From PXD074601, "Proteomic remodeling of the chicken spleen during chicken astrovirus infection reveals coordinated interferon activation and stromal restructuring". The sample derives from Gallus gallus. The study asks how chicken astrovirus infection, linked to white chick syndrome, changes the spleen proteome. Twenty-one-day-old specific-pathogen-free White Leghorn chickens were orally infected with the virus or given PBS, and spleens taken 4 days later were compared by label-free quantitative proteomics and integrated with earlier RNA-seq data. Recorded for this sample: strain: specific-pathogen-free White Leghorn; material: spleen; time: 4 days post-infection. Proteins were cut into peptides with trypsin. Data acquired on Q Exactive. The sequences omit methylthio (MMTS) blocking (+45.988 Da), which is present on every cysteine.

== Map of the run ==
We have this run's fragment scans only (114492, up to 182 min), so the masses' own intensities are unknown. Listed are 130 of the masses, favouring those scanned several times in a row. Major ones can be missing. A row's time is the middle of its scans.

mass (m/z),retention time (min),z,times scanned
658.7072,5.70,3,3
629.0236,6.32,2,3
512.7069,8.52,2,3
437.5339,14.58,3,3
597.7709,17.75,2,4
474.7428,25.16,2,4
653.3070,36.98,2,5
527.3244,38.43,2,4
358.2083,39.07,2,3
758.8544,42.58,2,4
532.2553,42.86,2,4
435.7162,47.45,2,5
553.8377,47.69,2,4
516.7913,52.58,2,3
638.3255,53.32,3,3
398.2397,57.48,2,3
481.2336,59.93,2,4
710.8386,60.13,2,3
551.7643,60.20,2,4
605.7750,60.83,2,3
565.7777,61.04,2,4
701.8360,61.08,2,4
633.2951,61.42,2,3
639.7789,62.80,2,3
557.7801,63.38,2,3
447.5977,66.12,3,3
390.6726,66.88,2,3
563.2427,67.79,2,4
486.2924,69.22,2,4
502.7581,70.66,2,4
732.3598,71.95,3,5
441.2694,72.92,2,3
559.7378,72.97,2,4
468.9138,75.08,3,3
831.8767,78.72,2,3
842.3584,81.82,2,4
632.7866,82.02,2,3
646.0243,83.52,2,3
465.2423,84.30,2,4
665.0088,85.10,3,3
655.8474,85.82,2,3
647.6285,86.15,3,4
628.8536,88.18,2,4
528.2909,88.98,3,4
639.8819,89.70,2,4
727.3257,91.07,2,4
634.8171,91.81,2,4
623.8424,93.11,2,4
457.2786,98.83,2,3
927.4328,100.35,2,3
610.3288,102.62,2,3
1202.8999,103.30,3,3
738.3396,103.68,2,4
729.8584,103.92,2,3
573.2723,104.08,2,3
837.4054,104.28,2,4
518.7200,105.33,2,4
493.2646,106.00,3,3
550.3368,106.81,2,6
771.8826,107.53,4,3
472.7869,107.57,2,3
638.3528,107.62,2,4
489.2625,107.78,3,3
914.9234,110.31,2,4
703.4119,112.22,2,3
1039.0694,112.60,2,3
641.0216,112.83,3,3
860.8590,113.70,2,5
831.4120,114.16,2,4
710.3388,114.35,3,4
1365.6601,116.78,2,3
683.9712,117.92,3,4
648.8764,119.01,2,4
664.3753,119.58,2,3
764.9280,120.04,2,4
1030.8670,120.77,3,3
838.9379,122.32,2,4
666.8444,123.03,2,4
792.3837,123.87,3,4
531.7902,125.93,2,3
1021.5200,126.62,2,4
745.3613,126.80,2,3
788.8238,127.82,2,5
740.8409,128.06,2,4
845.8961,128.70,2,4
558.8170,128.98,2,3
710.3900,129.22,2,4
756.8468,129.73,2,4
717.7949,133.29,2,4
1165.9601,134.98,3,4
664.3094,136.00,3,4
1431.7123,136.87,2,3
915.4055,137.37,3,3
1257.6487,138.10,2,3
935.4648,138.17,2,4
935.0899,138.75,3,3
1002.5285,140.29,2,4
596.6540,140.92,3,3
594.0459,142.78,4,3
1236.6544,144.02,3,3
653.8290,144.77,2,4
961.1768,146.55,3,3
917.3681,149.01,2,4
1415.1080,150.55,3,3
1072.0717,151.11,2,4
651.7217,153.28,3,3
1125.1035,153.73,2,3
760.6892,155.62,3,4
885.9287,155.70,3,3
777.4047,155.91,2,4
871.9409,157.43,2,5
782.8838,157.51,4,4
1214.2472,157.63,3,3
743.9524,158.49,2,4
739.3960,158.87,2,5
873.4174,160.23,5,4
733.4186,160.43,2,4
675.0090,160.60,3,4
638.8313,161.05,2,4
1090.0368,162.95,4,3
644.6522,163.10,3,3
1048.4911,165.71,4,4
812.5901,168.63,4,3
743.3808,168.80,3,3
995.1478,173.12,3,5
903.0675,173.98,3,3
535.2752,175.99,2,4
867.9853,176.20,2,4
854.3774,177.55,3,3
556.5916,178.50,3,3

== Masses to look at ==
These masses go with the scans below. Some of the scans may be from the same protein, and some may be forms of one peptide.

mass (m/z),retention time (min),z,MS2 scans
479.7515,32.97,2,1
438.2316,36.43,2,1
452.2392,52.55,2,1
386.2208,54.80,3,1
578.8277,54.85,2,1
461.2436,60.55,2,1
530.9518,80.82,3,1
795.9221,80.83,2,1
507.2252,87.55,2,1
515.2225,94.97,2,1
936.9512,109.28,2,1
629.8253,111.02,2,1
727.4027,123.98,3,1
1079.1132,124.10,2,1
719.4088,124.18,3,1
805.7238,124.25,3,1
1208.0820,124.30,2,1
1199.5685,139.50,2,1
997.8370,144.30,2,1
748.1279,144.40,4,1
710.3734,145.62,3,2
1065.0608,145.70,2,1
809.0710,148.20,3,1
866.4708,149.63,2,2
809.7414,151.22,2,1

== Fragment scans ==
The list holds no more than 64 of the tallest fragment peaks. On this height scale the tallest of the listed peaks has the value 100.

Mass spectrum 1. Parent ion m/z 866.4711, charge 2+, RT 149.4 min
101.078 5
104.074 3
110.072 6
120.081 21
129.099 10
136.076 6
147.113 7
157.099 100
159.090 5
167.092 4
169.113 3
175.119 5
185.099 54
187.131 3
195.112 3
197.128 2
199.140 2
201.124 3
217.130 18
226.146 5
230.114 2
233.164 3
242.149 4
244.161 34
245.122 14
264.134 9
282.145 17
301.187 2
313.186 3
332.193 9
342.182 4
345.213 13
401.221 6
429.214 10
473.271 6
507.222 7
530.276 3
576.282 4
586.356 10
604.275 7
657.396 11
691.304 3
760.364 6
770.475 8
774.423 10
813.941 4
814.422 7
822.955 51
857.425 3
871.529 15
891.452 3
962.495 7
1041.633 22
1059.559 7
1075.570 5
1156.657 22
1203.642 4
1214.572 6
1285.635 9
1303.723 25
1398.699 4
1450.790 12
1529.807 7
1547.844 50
Marked peaks:
imm. F 120.08
y(1) 147.11
a(2) 157.10
int(PP) 195.11
int(QT) 230.11
int(LQ) 242.15
b(3)-H2O 264.13
b(3) 282.15
int(ALQ) 313.19
int(PPF) 342.18
y(3) 345.21
a(4) 401.22
b(4) 429.21
y(4) 473.27
int(PFFD) 507.22
b(5) 576.28
y(5) 586.36
int(PPFFD) 604.28
y(6) 657.40
b(6) 691.30
y(7) 770.48
y(14)++ 774.42
y(15)-H2O++ 813.94
y(15)++ 822.96
y(8) 871.53
y(10) 1041.63
y(11) 1156.66
y(12) 1303.72
y(13) 1450.79
y(14) 1547.84
Peptide call: SPPFFDGLTLALQTPK
Match probability: 0.99
Protein: Cytoplasmic aconitate hydratase (ACO1, Q90875)

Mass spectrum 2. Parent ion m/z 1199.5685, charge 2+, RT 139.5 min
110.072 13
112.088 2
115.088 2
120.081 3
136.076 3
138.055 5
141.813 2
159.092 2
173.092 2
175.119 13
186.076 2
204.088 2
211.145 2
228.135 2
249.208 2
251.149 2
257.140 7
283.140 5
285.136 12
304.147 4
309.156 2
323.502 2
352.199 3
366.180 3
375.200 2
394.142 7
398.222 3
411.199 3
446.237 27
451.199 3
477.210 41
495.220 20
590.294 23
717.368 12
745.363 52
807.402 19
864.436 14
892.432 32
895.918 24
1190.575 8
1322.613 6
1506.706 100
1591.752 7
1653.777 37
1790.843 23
Marked peaks:
imm. H 110.07
imm. R-NH3 112.09
imm. F 120.08
y(1) 175.12
int(IH) 251.15
int(HF-CO) 257.14
int(GPQ) 283.14
int(HF) 285.14
int(TIH) 352.20
y(3) 375.20
int(IHF) 398.22
y(4) 446.24
b(5)-H2O 477.21
b(5) 495.22
b(6)-H2O 590.29
a(7) 717.37
b(7) 745.36
y(7) 807.40
a(8) 864.44
b(8) 892.43
y(16)++ 895.92
precursor-H2O++ 1190.58
y(12) 1322.61
y(14) 1506.71
b(15) 1591.75
y(15) 1653.78
y(16) 1790.84
Peptide call: [-17.0265]-QGPQTIHFPSGETLDVFDAAER
Match probability: 0.90
Protein: Cytoplasmic aconitate hydratase (ACO1, Q90875)

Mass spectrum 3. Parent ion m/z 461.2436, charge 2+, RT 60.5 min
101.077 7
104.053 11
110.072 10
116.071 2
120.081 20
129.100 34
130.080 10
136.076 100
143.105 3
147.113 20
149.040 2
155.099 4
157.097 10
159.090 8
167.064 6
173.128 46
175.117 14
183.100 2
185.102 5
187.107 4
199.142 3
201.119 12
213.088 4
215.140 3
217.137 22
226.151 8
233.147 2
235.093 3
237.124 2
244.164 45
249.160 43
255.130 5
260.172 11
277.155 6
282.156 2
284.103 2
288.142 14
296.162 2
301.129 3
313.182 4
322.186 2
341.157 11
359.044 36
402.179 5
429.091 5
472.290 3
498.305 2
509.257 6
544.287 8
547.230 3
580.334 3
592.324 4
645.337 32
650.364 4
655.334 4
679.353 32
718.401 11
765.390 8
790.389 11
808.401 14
Marked peaks:
imm. Y 136.08
y(1) 147.11
imm. W 159.09
y(2) 244.16
a(2) 249.16
b(2) 277.16
int(TWN) 402.18
y(4) 544.29
y(5) 645.34
y(6)-H2O 790.39
y(6) 808.40
Peptide call: LYTWNPK
Match probability: 0.98
Protein: Cytoplasmic aconitate hydratase (ACO1, Q90875)

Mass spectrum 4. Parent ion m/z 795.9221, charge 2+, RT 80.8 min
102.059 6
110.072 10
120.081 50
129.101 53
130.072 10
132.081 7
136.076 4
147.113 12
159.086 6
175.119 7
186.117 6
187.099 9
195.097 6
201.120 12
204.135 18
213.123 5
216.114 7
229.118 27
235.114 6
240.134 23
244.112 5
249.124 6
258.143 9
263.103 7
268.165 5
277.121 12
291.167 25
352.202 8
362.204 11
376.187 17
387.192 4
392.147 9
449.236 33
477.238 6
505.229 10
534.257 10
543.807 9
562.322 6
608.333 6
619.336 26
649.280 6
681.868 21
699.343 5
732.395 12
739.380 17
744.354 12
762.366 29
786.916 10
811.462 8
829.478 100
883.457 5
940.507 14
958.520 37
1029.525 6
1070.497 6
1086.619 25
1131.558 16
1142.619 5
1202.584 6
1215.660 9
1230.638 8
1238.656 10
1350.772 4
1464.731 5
Marked peaks:
imm. F 120.08
y(1)-H2O 129.10
y(1) 147.11
y(2) 204.14
b(2) 229.12
int(EK-H2O) 240.13
int(EK) 258.14
int(DF) 263.10
int(PLG) 268.17
y(3) 291.17
y(4) 362.20
b(3) 376.19
int(DFE) 392.15
y(5) 449.24
a(4) 477.24
b(4) 505.23
int(FEKE) 534.26
y(11)++ 543.81
y(6) 562.32
y(12)++ 608.33
y(7) 619.34
y(13)++ 681.87
y(14)++ 739.38
b(6)-H2O 744.35
b(6) 762.37
precursor-H2O++ 786.92
y(9)-H2O 811.46
y(9) 829.48
y(10)-H2O 940.51
y(10) 958.52
b(9) 1029.53
y(11) 1086.62
b(10) 1142.62
y(12) 1215.66
Peptide call: IDFEKEPLGISASGK
Match probability: 0.99
Protein: Cytoplasmic aconitate hydratase (ACO1, Q90875)

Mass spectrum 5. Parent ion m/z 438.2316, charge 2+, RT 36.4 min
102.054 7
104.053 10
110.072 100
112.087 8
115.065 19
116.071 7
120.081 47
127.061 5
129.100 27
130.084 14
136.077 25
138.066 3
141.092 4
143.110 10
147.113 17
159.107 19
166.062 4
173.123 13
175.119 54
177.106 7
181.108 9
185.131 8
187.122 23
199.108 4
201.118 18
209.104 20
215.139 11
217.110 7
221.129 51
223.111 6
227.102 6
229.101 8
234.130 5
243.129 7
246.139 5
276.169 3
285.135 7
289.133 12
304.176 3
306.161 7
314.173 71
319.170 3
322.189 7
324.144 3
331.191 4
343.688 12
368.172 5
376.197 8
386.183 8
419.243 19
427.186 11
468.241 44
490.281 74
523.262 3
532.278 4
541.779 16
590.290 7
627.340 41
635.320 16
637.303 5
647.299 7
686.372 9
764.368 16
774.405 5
Marked peaks:
imm. M 104.05
imm. H 110.07
imm. R-NH3 112.09
imm. F 120.08
y(1) 175.12
int(HA-CO) 181.11
int(HA) 209.10
a(2) 221.13
int(FH) 285.14
y(2)-NH3 289.13
y(2) 306.16
y(5)++ 314.17
int(HAI) 322.19
b(3)-H2O 368.17
b(3) 386.18
y(3) 419.24
y(4) 490.28
y(5) 627.34
y(6) 774.41
Peptide call: TFHAIMR
Match probability: 0.99
Protein: Cytoplasmic aconitate hydratase (ACO1, Q90875)

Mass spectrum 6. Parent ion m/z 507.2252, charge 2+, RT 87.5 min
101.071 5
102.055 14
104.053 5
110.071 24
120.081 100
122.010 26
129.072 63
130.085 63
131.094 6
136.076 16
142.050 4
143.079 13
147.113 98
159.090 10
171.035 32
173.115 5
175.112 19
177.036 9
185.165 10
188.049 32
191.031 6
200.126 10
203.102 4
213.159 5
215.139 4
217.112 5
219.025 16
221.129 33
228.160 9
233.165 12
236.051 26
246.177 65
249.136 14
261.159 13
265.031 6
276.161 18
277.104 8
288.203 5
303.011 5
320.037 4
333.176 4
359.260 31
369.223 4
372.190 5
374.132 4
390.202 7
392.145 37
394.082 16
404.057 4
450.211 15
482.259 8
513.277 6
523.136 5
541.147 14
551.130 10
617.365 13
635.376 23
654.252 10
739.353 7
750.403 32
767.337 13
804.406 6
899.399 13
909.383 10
Marked peaks:
imm. E 102.06
imm. F 120.08
y(1)-NH3 130.09
y(1) 147.11
int(LV-CO) 185.17
int(LV) 213.16
int(FL-CO) 233.17
a(2) 236.05
int(FL) 261.16
int(CD) 265.03
int(EFL-H2O) 372.19
int(DEF-H2O) 374.13
int(EFL) 390.20
int(DEF) 392.15
y(5)-H2O 617.37
y(5) 635.38
y(6) 750.40
y(7) 899.40
Peptide call: NCDEFLVK
Match probability: 0.99
Protein: Cytoplasmic aconitate hydratase (ACO1, Q90875)

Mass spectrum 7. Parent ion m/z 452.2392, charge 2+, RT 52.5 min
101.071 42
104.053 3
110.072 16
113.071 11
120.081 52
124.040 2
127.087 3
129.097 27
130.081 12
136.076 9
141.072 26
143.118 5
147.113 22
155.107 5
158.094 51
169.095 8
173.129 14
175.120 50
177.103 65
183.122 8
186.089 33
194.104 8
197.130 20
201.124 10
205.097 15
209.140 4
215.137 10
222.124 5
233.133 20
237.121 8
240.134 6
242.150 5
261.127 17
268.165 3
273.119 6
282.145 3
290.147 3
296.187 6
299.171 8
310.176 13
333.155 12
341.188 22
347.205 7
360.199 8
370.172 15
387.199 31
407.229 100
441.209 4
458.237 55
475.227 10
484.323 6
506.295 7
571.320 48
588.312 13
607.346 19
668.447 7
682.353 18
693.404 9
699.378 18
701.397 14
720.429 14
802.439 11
Marked peaks:
imm. Q 101.07
imm. F 120.08
y(1)-NH3 158.09
y(1) 175.12
a(2) 177.10
b(2) 205.10
int(QI) 242.15
y(2)-NH3 273.12
y(2) 290.15
b(3) 333.16
y(6)-H2O++ 341.19
y(3)-NH3 370.17
y(3) 387.20
y(4)-NH3 441.21
y(4) 458.24
y(5) 571.32
y(6)-NH3 682.35
y(6) 699.38
Peptide call: GFQIAPDR
Match probability: 0.99
Protein: Cytoplasmic aconitate hydratase (ACO1, Q90875)

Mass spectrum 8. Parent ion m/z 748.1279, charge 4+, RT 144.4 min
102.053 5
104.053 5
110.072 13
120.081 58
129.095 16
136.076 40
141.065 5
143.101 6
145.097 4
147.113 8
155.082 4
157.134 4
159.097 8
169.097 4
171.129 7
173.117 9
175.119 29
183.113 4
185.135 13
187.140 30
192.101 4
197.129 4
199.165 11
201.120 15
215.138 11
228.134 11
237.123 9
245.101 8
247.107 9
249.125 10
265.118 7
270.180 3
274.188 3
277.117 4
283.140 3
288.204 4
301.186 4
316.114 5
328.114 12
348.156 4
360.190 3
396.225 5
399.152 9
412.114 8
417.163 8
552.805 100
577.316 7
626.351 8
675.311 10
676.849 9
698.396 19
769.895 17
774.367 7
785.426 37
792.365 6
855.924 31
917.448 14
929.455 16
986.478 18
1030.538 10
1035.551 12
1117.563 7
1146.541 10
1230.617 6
Marked peaks:
imm. E 102.05
imm. H 110.07
imm. F 120.08
imm. Y 136.08
int(PA) 169.10
y(1) 175.12
b(2)-H2O 197.13
b(2) 215.14
int(LN) 228.13
int(EDA) 316.11
b(6)-H2O 675.31
y(13)++ 676.85
y(7) 698.40
y(15)++ 769.90
b(7)-H2O 774.37
y(8) 785.43
b(7) 792.37
y(17)++ 855.92
y(18)++ 929.46
y(19)++ 986.48
y(10) 1035.55
b(21)++ 1146.54
b(23)++ 1230.62
Peptide call: TIEDAYVLLNFGDSVTTDHISPAGNIAR
Match probability: 0.90
Protein: Cytoplasmic aconitate hydratase (ACO1, Q90875)

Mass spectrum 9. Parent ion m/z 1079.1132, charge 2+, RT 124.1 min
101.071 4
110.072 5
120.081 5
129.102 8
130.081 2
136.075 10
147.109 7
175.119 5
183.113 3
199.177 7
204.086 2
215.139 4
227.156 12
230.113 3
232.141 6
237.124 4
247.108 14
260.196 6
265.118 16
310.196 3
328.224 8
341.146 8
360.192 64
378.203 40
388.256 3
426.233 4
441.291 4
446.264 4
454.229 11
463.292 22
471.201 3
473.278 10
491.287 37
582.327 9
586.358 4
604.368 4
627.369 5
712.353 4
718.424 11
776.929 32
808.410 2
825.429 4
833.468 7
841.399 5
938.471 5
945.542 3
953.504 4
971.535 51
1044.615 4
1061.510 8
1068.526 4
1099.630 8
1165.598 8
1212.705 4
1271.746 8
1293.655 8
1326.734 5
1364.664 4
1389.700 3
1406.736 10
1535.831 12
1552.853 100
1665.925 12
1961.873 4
Marked peaks:
imm. Q 101.07
y(1)-H2O 129.10
imm. Y 136.08
int(TI) 215.14
a(2) 237.12
b(2)-H2O 247.11
y(2) 260.20
b(2) 265.12
int(TII) 328.22
int(PEN) 341.15
b(3)-H2O 360.19
b(3) 378.20
y(3) 388.26
int(IPEN) 454.23
a(4) 463.29
int(PQMN) 471.20
b(4)-H2O 473.28
b(4) 491.29
int(PENLK) 582.33
b(5)-H2O 586.36
b(5) 604.37
y(13)++ 776.93
y(14)++ 833.47
y(8) 971.54
y(9) 1099.63
y(10) 1212.71
y(13)-NH3 1535.83
y(13) 1552.85
y(14) 1665.93
Peptide call: YTIIIPENLKPQMNIQIK selected as M+1
Match probability: 0.99
Protein: Cytoplasmic aconitate hydratase (ACO1, Q90875)

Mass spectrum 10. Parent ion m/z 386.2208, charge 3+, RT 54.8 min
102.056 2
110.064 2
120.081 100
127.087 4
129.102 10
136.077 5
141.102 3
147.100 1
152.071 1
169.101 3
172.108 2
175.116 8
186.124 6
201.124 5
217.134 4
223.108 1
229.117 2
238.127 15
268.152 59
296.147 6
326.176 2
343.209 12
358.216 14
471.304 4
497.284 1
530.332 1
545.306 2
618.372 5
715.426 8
Marked peaks:
imm. E 102.06
imm. F 120.08
y(3)++ 172.11
y(1) 175.12
a(2) 186.12
int(VE-CO) 201.12
int(VE) 229.12
y(3) 343.21
y(6)++ 358.22
y(4) 471.30
y(5) 618.37
y(6) 715.43
Peptide call: NVEVPFKPAR
Match probability: 0.99
Protein: Cytoplasmic aconitate hydratase (ACO1, Q90875)

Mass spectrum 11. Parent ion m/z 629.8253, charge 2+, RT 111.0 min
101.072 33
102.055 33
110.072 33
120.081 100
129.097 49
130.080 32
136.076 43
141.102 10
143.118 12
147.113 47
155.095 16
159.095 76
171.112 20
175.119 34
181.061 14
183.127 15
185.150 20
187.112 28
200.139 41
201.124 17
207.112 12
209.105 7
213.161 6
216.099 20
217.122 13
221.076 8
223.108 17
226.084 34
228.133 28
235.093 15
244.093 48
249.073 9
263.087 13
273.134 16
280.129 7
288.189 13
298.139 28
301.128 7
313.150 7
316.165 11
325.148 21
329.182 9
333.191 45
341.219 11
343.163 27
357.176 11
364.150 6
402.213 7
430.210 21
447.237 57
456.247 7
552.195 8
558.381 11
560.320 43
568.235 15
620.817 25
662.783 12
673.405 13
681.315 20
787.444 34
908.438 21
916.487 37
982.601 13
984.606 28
Marked peaks:
a(1) 101.07
imm. E 102.06
y(1) 147.11
a(2) 216.10
b(2)-H2O 226.08
b(2) 244.09
y(2)-NH3 316.17
b(3)-H2O 325.15
y(2) 333.19
int(NIL) 341.22
b(3) 343.16
int(ENI) 357.18
y(3)-NH3 430.21
y(3) 447.24
int(VENI) 456.25
y(4) 560.32
b(5)-H2O 568.24
precursor-H2O++ 620.82
y(5) 673.41
b(6)-H2O 681.32
y(6) 787.44
b(8)-H2O 908.44
y(7) 916.49
Peptide call: QDVENILNWK
Match probability: 0.99
Protein: Cytoplasmic aconitate hydratase (ACO1, Q90875)

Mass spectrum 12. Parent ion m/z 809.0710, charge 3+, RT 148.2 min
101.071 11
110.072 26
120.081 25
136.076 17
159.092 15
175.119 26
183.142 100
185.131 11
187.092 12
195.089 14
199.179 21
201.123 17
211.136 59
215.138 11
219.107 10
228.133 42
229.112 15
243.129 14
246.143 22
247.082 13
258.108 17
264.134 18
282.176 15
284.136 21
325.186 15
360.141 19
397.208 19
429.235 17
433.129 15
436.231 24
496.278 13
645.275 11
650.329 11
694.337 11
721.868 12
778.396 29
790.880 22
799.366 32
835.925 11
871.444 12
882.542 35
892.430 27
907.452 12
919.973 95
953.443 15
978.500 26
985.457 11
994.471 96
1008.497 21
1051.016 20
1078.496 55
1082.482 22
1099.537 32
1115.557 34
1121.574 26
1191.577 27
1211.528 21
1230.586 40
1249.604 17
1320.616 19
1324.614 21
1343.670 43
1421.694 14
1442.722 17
Marked peaks:
imm. Q 101.07
imm. H 110.07
imm. F 120.08
y(1) 175.12
int(SI) 201.12
b(2) 228.13
b(3) 325.19
int(PIC) 360.14
int(PADL) 397.21
y(3) 436.23
int(PADLV) 496.28
y(5) 650.33
y(12)++ 721.87
y(6) 778.40
y(14)++ 835.93
y(15)++ 871.44
y(16)++ 919.97
y(8) 978.50
y(17)-H2O++ 985.46
y(17)++ 994.47
y(18)++ 1051.02
y(19)++ 1099.54
y(9) 1115.56
y(10) 1230.59
y(11) 1343.67
y(12) 1442.72
Peptide call: INPICPADLVIDHSIQVDFNR
Match probability: 0.99
Protein: Cytoplasmic aconitate hydratase (ACO1, Q90875)

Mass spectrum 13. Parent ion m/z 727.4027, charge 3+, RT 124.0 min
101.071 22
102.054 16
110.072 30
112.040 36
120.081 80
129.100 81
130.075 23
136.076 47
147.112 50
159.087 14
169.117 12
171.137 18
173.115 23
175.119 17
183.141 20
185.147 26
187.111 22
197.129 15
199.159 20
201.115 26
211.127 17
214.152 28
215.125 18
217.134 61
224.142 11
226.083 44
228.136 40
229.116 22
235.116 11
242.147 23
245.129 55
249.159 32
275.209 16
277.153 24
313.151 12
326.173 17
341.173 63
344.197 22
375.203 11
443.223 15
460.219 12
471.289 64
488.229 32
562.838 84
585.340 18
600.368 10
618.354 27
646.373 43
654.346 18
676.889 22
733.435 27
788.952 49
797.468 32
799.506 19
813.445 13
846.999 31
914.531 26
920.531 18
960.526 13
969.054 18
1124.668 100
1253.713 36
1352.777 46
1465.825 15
Marked peaks:
imm. Q 101.07
a(1) 102.05
imm. F 120.08
y(1) 147.11
b(2)-H2O 226.08
y(2) 275.21
a(3) 313.15
int(VEP) 326.17
int(PFV) 344.20
int(FVQ) 375.20
y(10)++ 562.84
int(PFVQI) 585.34
y(5) 600.37
y(11)-H2O++ 618.35
y(17)+++ 646.37
int(PLDAKE) 654.35
y(12)++ 676.89
y(13)++ 733.44
y(14)-NH3++ 788.95
y(14)++ 797.47
y(7) 799.51
y(15)++ 847.00
y(8) 914.53
y(16)++ 920.53
y(17)++ 969.05
y(10) 1124.67
y(11) 1253.71
y(12) 1352.78
Peptide call: [+42.0106]-SNPFVQIVEPLDAKEPVKK
Match probability: 0.99
Protein: Cytoplasmic aconitate hydratase (ACO1, Q90875)

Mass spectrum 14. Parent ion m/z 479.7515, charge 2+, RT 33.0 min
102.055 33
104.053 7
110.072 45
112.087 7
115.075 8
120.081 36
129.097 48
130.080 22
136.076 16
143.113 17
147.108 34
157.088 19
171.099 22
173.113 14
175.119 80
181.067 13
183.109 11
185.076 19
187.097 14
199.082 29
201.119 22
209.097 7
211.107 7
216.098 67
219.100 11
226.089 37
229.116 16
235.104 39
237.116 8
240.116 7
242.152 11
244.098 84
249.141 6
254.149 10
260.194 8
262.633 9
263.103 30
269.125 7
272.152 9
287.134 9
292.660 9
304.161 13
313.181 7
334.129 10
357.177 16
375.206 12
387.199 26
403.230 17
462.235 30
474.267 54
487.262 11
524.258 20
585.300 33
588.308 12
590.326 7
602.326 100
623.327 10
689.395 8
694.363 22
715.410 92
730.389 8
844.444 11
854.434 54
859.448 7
Marked peaks:
imm. E 102.06
imm. R-NH3 112.09
y(1) 175.12
a(2) 216.10
y(2)-NH3 287.13
y(5)-H2O++ 292.66
y(2) 304.16
b(3) 357.18
y(3) 403.23
y(4) 474.27
y(5)-NH3 585.30
y(5) 602.33
y(6) 715.41
y(7) 844.44
Peptide call: NEIQAVER
Match probability: 0.99
Protein: Cytoplasmic aconitate hydratase (ACO1, Q90875)

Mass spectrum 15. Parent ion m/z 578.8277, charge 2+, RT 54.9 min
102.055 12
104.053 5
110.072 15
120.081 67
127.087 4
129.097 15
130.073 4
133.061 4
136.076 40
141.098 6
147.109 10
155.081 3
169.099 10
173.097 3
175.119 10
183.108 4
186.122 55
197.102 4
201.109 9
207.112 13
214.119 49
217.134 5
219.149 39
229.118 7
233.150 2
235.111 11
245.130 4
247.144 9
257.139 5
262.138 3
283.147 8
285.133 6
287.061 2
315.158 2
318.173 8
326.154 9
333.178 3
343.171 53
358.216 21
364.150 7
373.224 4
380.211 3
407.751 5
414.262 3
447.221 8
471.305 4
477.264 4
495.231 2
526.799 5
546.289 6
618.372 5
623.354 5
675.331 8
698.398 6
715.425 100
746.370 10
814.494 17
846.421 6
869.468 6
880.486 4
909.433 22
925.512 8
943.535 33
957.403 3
The same neutral mass as scan 10, in a different charge state and at about the same time. Recurring here: that scan's y(1), y(4), y(5), y(6) and y(6)++.
Marked peaks:
imm. E 102.06
imm. F 120.08
int(PA) 169.10
y(1) 175.12
a(2) 186.12
b(2) 214.12
int(PF-CO) 217.13
int(VE) 229.12
int(PF) 245.13
y(6)++ 358.22
int(PFK) 373.22
y(7)++ 407.75
y(4) 471.31
y(5) 618.37
y(6)-NH3 698.40
y(6) 715.43
y(7) 814.49
y(8) 943.54
Peptide call: NVEVPFKPAR
Match probability: 0.99
Protein: Cytoplasmic aconitate hydratase (ACO1, Q90875)
Probably co-isolated: FVYAEVNADK (2+), giving b(2) 247.14, y(2) 262.14, y(3) 333.18, y(4) 447.22, y(5) 546.29, y(6) 675.33, y(7) 746.37, y(8) 909.43

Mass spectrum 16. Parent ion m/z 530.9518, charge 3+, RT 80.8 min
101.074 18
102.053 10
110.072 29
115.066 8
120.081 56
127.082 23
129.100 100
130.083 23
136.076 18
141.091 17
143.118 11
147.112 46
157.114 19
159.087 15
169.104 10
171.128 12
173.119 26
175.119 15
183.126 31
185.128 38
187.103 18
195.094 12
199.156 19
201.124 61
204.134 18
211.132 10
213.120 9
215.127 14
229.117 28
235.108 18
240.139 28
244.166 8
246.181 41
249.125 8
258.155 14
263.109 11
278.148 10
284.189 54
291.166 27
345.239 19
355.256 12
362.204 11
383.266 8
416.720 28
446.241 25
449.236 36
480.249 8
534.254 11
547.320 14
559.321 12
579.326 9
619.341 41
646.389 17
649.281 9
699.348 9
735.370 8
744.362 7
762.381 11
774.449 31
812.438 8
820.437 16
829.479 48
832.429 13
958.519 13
Same neutral mass as scan 4, in a different charge state and at about the same time. Shared peaks include that scan's y(1), y(2), y(3), y(4), y(5), y(7), y(9) and y(10).
Marked peaks:
imm. F 120.08
y(1) 147.11
a(2) 201.12
y(2) 204.13
b(2) 229.12
y(3) 291.17
y(4) 362.20
y(5) 449.24
int(FEKE) 534.25
y(7) 619.34
b(6)-H2O 744.36
y(9) 829.48
y(10) 958.52
Peptide call: IDFEKEPLGISASGK
Match probability: 0.99
Protein: Cytoplasmic aconitate hydratase (ACO1, Q90875)

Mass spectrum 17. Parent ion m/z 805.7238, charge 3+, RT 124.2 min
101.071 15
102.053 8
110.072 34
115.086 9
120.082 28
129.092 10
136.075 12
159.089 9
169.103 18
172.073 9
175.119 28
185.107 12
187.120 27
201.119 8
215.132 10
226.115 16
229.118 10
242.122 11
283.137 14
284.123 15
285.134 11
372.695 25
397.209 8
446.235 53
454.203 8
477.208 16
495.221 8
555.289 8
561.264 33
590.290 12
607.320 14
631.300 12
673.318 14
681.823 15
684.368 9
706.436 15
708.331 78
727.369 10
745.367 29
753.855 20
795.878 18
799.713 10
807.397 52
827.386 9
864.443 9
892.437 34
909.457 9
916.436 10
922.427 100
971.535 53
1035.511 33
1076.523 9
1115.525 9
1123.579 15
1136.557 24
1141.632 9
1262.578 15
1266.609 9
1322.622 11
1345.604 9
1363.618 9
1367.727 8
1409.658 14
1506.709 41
Against scan 2, this peptide measures about 17.03 Da heavier. Shared peaks include scan 2's y(1), y(4), y(7), y(12) and y(14). Shifted by that mass: that scan's b(8) to 909.46.
Marked peaks:
a(1) 101.07
imm. H 110.07
imm. F 120.08
y(1) 175.12
int(LD) 229.12
b(3) 283.14
int(HF) 285.13
b(7)-H2O++ 372.70
y(4) 446.24
b(5)-NH3 495.22
y(5) 561.26
b(6)-H2O 607.32
b(12)-H2O++ 631.30
b(13)-H2O++ 681.82
y(6) 708.33
b(7)-NH3 745.37
y(14)++ 753.86
b(15)-H2O++ 795.88
precursor-H2O+++ 799.71
y(7) 807.40
y(15)++ 827.39
b(8)-NH3 892.44
b(8) 909.46
y(8) 922.43
y(9) 1035.51
b(10)-NH3 1076.52
y(10) 1136.56
b(12)-NH3 1262.58
y(12) 1322.62
b(13)-NH3 1363.62
y(13) 1409.66
y(14) 1506.71
Peptide call: QGPQTIHFPSGETLDVFDAAER
Match probability: 0.99
Protein: Cytoplasmic aconitate hydratase (ACO1, Q90875)

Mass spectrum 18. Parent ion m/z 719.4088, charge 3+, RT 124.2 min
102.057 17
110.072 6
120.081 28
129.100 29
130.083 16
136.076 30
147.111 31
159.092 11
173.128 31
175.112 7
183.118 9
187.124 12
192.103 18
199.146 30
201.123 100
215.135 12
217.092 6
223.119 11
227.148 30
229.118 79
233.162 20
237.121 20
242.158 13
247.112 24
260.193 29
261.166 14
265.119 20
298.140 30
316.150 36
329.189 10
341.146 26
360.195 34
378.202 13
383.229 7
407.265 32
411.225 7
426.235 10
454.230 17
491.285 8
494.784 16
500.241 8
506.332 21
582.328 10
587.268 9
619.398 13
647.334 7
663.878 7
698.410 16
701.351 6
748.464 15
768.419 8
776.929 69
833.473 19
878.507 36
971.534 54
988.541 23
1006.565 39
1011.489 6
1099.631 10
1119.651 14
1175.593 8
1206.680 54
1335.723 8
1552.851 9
Marked peaks:
imm. Y 136.08
y(1) 147.11
a(2) 237.12
b(2)-H2O 247.11
y(2) 260.19
b(2) 265.12
int(PEN) 341.15
b(3)-H2O 360.20
b(3) 378.20
int(IPEN) 454.23
b(4) 491.29
int(PENLK) 582.33
y(11)++ 663.88
y(13)-NH3++ 768.42
y(13)++ 776.93
y(14)++ 833.47
y(8) 971.53
y(9) 1099.63
y(13) 1552.85
Peptide call: YTIIIPENLKPQMNIQIK
Match probability: 0.99
Protein: Cytoplasmic aconitate hydratase (ACO1, Q90875)

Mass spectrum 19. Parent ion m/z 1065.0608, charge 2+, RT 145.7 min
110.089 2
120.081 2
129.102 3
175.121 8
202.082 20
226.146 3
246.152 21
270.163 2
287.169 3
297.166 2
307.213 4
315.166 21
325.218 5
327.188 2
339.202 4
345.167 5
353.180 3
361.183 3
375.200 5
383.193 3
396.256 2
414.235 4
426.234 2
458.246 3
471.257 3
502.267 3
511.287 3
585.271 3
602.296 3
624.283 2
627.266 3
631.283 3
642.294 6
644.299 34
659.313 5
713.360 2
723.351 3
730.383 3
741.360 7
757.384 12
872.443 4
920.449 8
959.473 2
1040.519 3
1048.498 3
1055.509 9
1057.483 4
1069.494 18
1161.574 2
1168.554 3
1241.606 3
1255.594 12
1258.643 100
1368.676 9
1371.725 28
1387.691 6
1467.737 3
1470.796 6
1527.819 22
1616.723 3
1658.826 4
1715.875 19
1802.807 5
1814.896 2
Marked peaks:
y(1) 175.12
b(2) 202.08
a(3) 287.17
b(3) 315.17
int(PLQ) 339.20
y(3) 361.18
b(4) 414.24
b(5) 471.26
int(PLQY) 502.27
b(6)-NH3 585.27
b(6) 602.30
b(7)-NH3 642.29
y(6) 644.30
b(7) 659.31
b(8)-NH3 741.36
y(7) 757.38
y(8) 920.45
y(9) 1048.50
y(11)-NH3 1241.61
y(11) 1258.64
y(12) 1371.73
y(13) 1470.80
y(14) 1527.82
y(16) 1715.88
Peptide call: SNLVGMGVIPLQYLPGEDAR
Match probability: 0.99
Protein: Cytoplasmic aconitate hydratase (ACO1, Q90875)

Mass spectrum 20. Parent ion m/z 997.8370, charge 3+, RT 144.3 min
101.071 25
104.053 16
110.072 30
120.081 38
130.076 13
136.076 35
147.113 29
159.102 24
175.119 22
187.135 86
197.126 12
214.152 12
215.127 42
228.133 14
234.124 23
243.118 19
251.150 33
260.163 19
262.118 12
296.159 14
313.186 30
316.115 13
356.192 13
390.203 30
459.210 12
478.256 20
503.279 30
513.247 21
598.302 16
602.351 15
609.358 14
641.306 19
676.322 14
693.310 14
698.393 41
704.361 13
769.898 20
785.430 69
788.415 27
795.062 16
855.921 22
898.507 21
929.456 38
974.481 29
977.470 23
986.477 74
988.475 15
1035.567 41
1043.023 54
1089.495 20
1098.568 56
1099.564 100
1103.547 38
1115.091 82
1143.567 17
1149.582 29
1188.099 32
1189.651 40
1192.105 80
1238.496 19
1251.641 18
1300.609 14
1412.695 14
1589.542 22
Marked peaks:
imm. H 110.07
imm. F 120.08
imm. Y 136.08
y(1) 175.12
b(2)-H2O 197.13
int(EDA) 316.12
int(AGNI) 356.19
b(4) 459.21
b(6) 693.31
y(7) 698.39
y(15)++ 769.90
y(8) 785.43
y(17)++ 855.92
y(9) 898.51
y(18)++ 929.46
y(19)-H2O++ 977.47
y(19)++ 986.48
y(10) 1035.57
y(20)++ 1043.02
y(21)++ 1099.56
y(12) 1251.64
Peptide call: TIEDAYVLLNFGDSVTTDHISPAGNIAR selected as M+2
Match probability: 0.99
Protein: Cytoplasmic aconitate hydratase (ACO1, Q90875)

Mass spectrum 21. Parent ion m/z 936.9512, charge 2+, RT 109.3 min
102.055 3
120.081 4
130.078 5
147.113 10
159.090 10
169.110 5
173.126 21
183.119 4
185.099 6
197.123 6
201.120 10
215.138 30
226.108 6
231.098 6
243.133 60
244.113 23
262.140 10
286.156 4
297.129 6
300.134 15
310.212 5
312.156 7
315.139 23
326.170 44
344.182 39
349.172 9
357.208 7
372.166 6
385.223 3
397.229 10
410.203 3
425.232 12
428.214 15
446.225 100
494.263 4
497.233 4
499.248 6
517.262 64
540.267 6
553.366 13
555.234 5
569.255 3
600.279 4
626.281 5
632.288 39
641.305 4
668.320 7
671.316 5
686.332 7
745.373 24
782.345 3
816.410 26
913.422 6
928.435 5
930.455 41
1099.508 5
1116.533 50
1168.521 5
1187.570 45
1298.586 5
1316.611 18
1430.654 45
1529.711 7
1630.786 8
Marked peaks:
imm. E 102.06
y(1) 147.11
imm. W 159.09
a(2) 215.14
int(ET) 231.10
b(2) 243.13
y(2) 262.14
b(3)-H2O 326.17
b(3) 344.18
y(3) 349.17
int(AWN) 372.17
y(4)-H2O 428.21
y(4) 446.23
y(5)-H2O 499.25
y(5) 517.26
b(5)-NH3 540.27
y(6) 632.29
b(6)-H2O 668.32
b(6) 686.33
y(7) 745.37
y(8) 816.41
y(9)-NH3 913.42
precursor-NH3++ 928.44
y(9) 930.46
y(10)-NH3 1099.51
y(10) 1116.53
y(11) 1187.57
y(12) 1316.61
y(13) 1430.65
y(14) 1529.71
y(15) 1630.79
Peptide call: IETVNEAWNALDAPSDK
Match probability: 0.99
Protein: Cytoplasmic aconitate hydratase (ACO1, Q90875)

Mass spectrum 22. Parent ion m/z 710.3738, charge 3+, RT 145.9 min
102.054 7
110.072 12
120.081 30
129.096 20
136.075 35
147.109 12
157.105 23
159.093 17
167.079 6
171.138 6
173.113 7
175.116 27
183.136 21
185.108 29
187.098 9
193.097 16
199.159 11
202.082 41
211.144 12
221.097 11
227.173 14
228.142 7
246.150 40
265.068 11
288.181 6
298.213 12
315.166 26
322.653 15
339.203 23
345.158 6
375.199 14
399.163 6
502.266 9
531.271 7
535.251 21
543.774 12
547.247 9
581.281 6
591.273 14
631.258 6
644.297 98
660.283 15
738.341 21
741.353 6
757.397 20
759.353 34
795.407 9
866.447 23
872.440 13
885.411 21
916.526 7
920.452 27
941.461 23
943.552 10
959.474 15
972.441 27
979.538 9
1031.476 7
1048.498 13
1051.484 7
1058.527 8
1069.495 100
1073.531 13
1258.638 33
Same neutral mass as scan 19, in a different charge state and at about the same time. Shared peaks include scan 19's b(2), b(3), y(1), y(6), y(7), y(8), y(9) and y(11).
Marked peaks:
imm. E 102.05
imm. Y 136.08
y(1) 175.12
b(2) 202.08
b(3) 315.17
y(6)++ 322.65
int(PLQ) 339.20
int(VGMG) 345.16
int(PLQY) 502.27
y(5) 547.25
y(6) 644.30
b(8)-NH3 741.35
y(7) 757.40
y(8) 920.45
y(9)-NH3 1031.48
y(9) 1048.50
y(11) 1258.64
Peptide call: SNLVGMGVIPLQYLPGEDAR
Match probability: 0.90
Protein: Cytoplasmic aconitate hydratase (ACO1, Q90875)
Probably co-isolated: KPVADCVISVPSFFTDAER (3+), giving y(3) 375.20, y(5) 591.27, b(6) 660.28, y(6) 738.34, b(7) 759.35, b(8) 872.44, y(7) 885.41, b(9) 959.47, y(8) 972.44, y(9) 1069.50

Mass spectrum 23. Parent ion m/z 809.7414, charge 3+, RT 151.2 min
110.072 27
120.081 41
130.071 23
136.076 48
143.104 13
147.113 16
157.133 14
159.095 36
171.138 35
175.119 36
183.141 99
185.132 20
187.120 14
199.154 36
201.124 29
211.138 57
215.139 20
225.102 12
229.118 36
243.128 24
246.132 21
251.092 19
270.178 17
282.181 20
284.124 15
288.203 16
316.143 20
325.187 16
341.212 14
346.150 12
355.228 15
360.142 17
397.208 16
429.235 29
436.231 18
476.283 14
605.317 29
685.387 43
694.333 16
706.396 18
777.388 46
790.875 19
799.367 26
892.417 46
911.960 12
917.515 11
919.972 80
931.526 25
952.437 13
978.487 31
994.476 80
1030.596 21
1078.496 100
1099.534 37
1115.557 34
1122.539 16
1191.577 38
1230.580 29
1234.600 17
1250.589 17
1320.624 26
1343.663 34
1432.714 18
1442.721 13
Marked peaks:
imm. H 110.07
imm. F 120.08
y(1) 175.12
int(PAD) 284.12
b(3) 325.19
int(PIC) 360.14
int(PADL) 397.21
y(3) 436.23
y(16)++ 919.97
y(8) 978.49
y(17)++ 994.48
y(19)++ 1099.53
y(9) 1115.56
y(10) 1230.58
y(11) 1343.66
y(12) 1442.72
Peptide call: INPICPADLVIDHSIQVDFNR selected as M+2
Match probability: 0.90
Other contenders: IN[+0.9840]PICPADLVIDHSIQVDFNR selected as M+1 0.05
A deamidated peptide is hard to tell from a heavier isotope of the unmodified one.
Protein: Cytoplasmic aconitate hydratase (ACO1, Q90875)

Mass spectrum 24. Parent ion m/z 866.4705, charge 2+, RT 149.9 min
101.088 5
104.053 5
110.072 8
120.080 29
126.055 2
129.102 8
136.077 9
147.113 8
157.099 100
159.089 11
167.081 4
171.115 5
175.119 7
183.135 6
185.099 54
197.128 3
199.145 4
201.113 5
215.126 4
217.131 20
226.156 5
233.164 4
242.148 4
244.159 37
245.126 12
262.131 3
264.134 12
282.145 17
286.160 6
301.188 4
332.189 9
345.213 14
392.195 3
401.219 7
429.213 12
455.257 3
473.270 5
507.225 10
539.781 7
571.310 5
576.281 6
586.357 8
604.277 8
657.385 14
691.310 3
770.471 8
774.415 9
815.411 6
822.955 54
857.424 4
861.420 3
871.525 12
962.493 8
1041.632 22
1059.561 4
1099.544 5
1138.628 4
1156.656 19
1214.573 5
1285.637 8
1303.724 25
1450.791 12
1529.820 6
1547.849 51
Same precursor as scan 1. Shared peaks include that scan's y(7), y(8), y(10), y(11), y(12), y(13), y(14) and y(15)++.
Marked peaks:
imm. F 120.08
y(1)-H2O 129.10
y(1) 147.11
a(2) 157.10
b(2)-H2O 167.08
int(GL) 171.12
y(2)-H2O 226.16
int(LQ) 242.15
int(PF) 245.13
b(3)-H2O 264.13
b(3) 282.15
y(3) 345.21
int(PFF) 392.20
a(4) 401.22
b(4) 429.21
y(4)-H2O 455.26
y(4) 473.27
int(PFFD) 507.23
b(5) 576.28
y(5) 586.36
int(PPFFD) 604.28
y(6) 657.39
b(6) 691.31
y(7) 770.47
y(15)++ 822.96
b(8) 861.42
y(8) 871.53
y(10) 1041.63
y(11) 1156.66
y(12) 1303.72
y(13) 1450.79
y(14)-H2O 1529.82
y(14) 1547.85
Peptide call: SPPFFDGLTLALQTPK
Match probability: 0.99
Protein: Cytoplasmic aconitate hydratase (ACO1, Q90875)

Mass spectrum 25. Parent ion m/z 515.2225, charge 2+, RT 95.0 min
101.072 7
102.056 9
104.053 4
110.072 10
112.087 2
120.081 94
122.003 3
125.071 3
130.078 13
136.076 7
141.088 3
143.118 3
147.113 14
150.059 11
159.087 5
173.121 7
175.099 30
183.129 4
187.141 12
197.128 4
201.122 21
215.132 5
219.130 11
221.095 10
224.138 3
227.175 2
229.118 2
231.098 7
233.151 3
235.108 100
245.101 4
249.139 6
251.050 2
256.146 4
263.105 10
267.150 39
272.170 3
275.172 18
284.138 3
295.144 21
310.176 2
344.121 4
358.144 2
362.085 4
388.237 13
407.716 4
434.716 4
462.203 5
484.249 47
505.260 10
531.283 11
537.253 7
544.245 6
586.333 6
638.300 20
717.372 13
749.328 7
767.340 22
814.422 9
Marked peaks:
imm. E 102.06
imm. F 120.08
y(1) 147.11
y(2)-NH3 201.12
int(ET) 231.10
a(2) 235.11
int(TC) 251.05
b(2) 263.11
y(3) 275.17
y(5) 537.25
y(6) 638.30
y(7)-H2O 749.33
y(7) 767.34
Peptide call: DFETCLGAK
Match probability: 0.98
Protein: Cytoplasmic aconitate hydratase (ACO1, Q90875)

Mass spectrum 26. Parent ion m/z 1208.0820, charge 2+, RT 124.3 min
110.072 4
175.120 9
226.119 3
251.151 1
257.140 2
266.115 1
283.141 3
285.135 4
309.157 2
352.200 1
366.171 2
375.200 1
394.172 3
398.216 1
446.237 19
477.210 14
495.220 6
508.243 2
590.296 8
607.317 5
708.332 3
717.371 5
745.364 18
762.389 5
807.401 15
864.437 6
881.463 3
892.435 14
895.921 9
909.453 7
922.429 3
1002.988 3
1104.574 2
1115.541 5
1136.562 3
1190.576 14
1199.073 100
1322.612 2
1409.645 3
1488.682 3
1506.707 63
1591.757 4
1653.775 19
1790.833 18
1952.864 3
Same neutral mass as scan 17, in a different charge state and at about the same time. The peaks in common include that scan's y(4), y(6), y(7), y(8), y(10), y(12), y(13) and y(14).
Marked peaks:
imm. H 110.07
y(1) 175.12
int(PQ) 226.12
int(IH) 251.15
int(HF-CO) 257.14
b(3)-NH3 266.12
b(3) 283.14
int(HF) 285.14
int(TIH) 352.20
y(3) 375.20
b(4)-NH3 394.17
int(IHF) 398.22
y(4) 446.24
b(5)-NH3 495.22
b(6)-H2O 607.32
y(6) 708.33
b(7)-NH3 745.36
b(7) 762.39
y(7) 807.40
a(8) 881.46
b(8)-NH3 892.44
y(16)++ 895.92
b(8) 909.45
y(8) 922.43
y(18)++ 1002.99
y(20)++ 1115.54
y(10) 1136.56
precursor-H2O++ 1199.07
y(12) 1322.61
y(13) 1409.65
y(14) 1506.71
y(15) 1653.78
y(16) 1790.83
Peptide call: QGPQTIHFPSGETLDVFDAAER
Match probability: 0.99
Protein: Cytoplasmic aconitate hydratase (ACO1, Q90875)

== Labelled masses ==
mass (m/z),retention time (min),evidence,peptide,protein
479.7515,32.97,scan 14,NEIQAVER,ACO1
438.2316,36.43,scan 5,TFHAIMR,ACO1
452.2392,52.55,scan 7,GFQIAPDR,ACO1
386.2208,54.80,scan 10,NVEVPFKPAR,ACO1
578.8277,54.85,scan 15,NVEVPFKPAR,ACO1
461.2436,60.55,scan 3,LYTWNPK,ACO1
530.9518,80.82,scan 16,IDFEKEPLGISASGK,ACO1
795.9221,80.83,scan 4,IDFEKEPLGISASGK,ACO1
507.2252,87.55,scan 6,NCDEFLVK,ACO1
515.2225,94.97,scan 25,DFETCLGAK,ACO1
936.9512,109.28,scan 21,IETVNEAWNALDAPSDK,ACO1
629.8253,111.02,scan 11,QDVENILNWK,ACO1
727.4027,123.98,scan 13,[+42.0106]-SNPFVQIVEPLDAKEPVKK,ACO1
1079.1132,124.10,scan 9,YTIIIPENLKPQMNIQIK selected as M+1,ACO1
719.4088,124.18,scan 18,YTIIIPENLKPQMNIQIK,ACO1
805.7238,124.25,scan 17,QGPQTIHFPSGETLDVFDAAER,ACO1
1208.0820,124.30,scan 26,QGPQTIHFPSGETLDVFDAAER,ACO1
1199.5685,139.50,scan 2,[-17.0265]-QGPQTIHFPSGETLDVFDAAER,ACO1
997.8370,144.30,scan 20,TIEDAYVLLNFGDSVTTDHISPAGNIAR selected as M+2,ACO1
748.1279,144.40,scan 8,TIEDAYVLLNFGDSVTTDHISPAGNIAR,ACO1
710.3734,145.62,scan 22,SNLVGMGVIPLQYLPGEDAR,ACO1
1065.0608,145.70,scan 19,SNLVGMGVIPLQYLPGEDAR,ACO1
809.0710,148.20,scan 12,INPICPADLVIDHSIQVDFNR,ACO1
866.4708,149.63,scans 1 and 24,SPPFFDGLTLALQTPK,ACO1
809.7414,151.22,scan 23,INPICPADLVIDHSIQVDFNR selected as M+2,ACO1

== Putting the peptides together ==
- Scans 1, 2, 3, 4, 5, 6, 7, 8, 9, 10, 11, 12, 13, 14, 15, 16, 17, 18, 19, 20, 21, 22, 23, 24, 25 and 26: 17 peptides of Cytoplasmic aconitate hydratase (ACO1, Q90875). These scans cover residues 2-20, 49-56, 58-67, 73-82, 114-134, 388-396, 401-408, 568-582, 594-601, 616-639, 645-688, 737-758, 806-825, 835-852 and 858-864 of its 889 residues.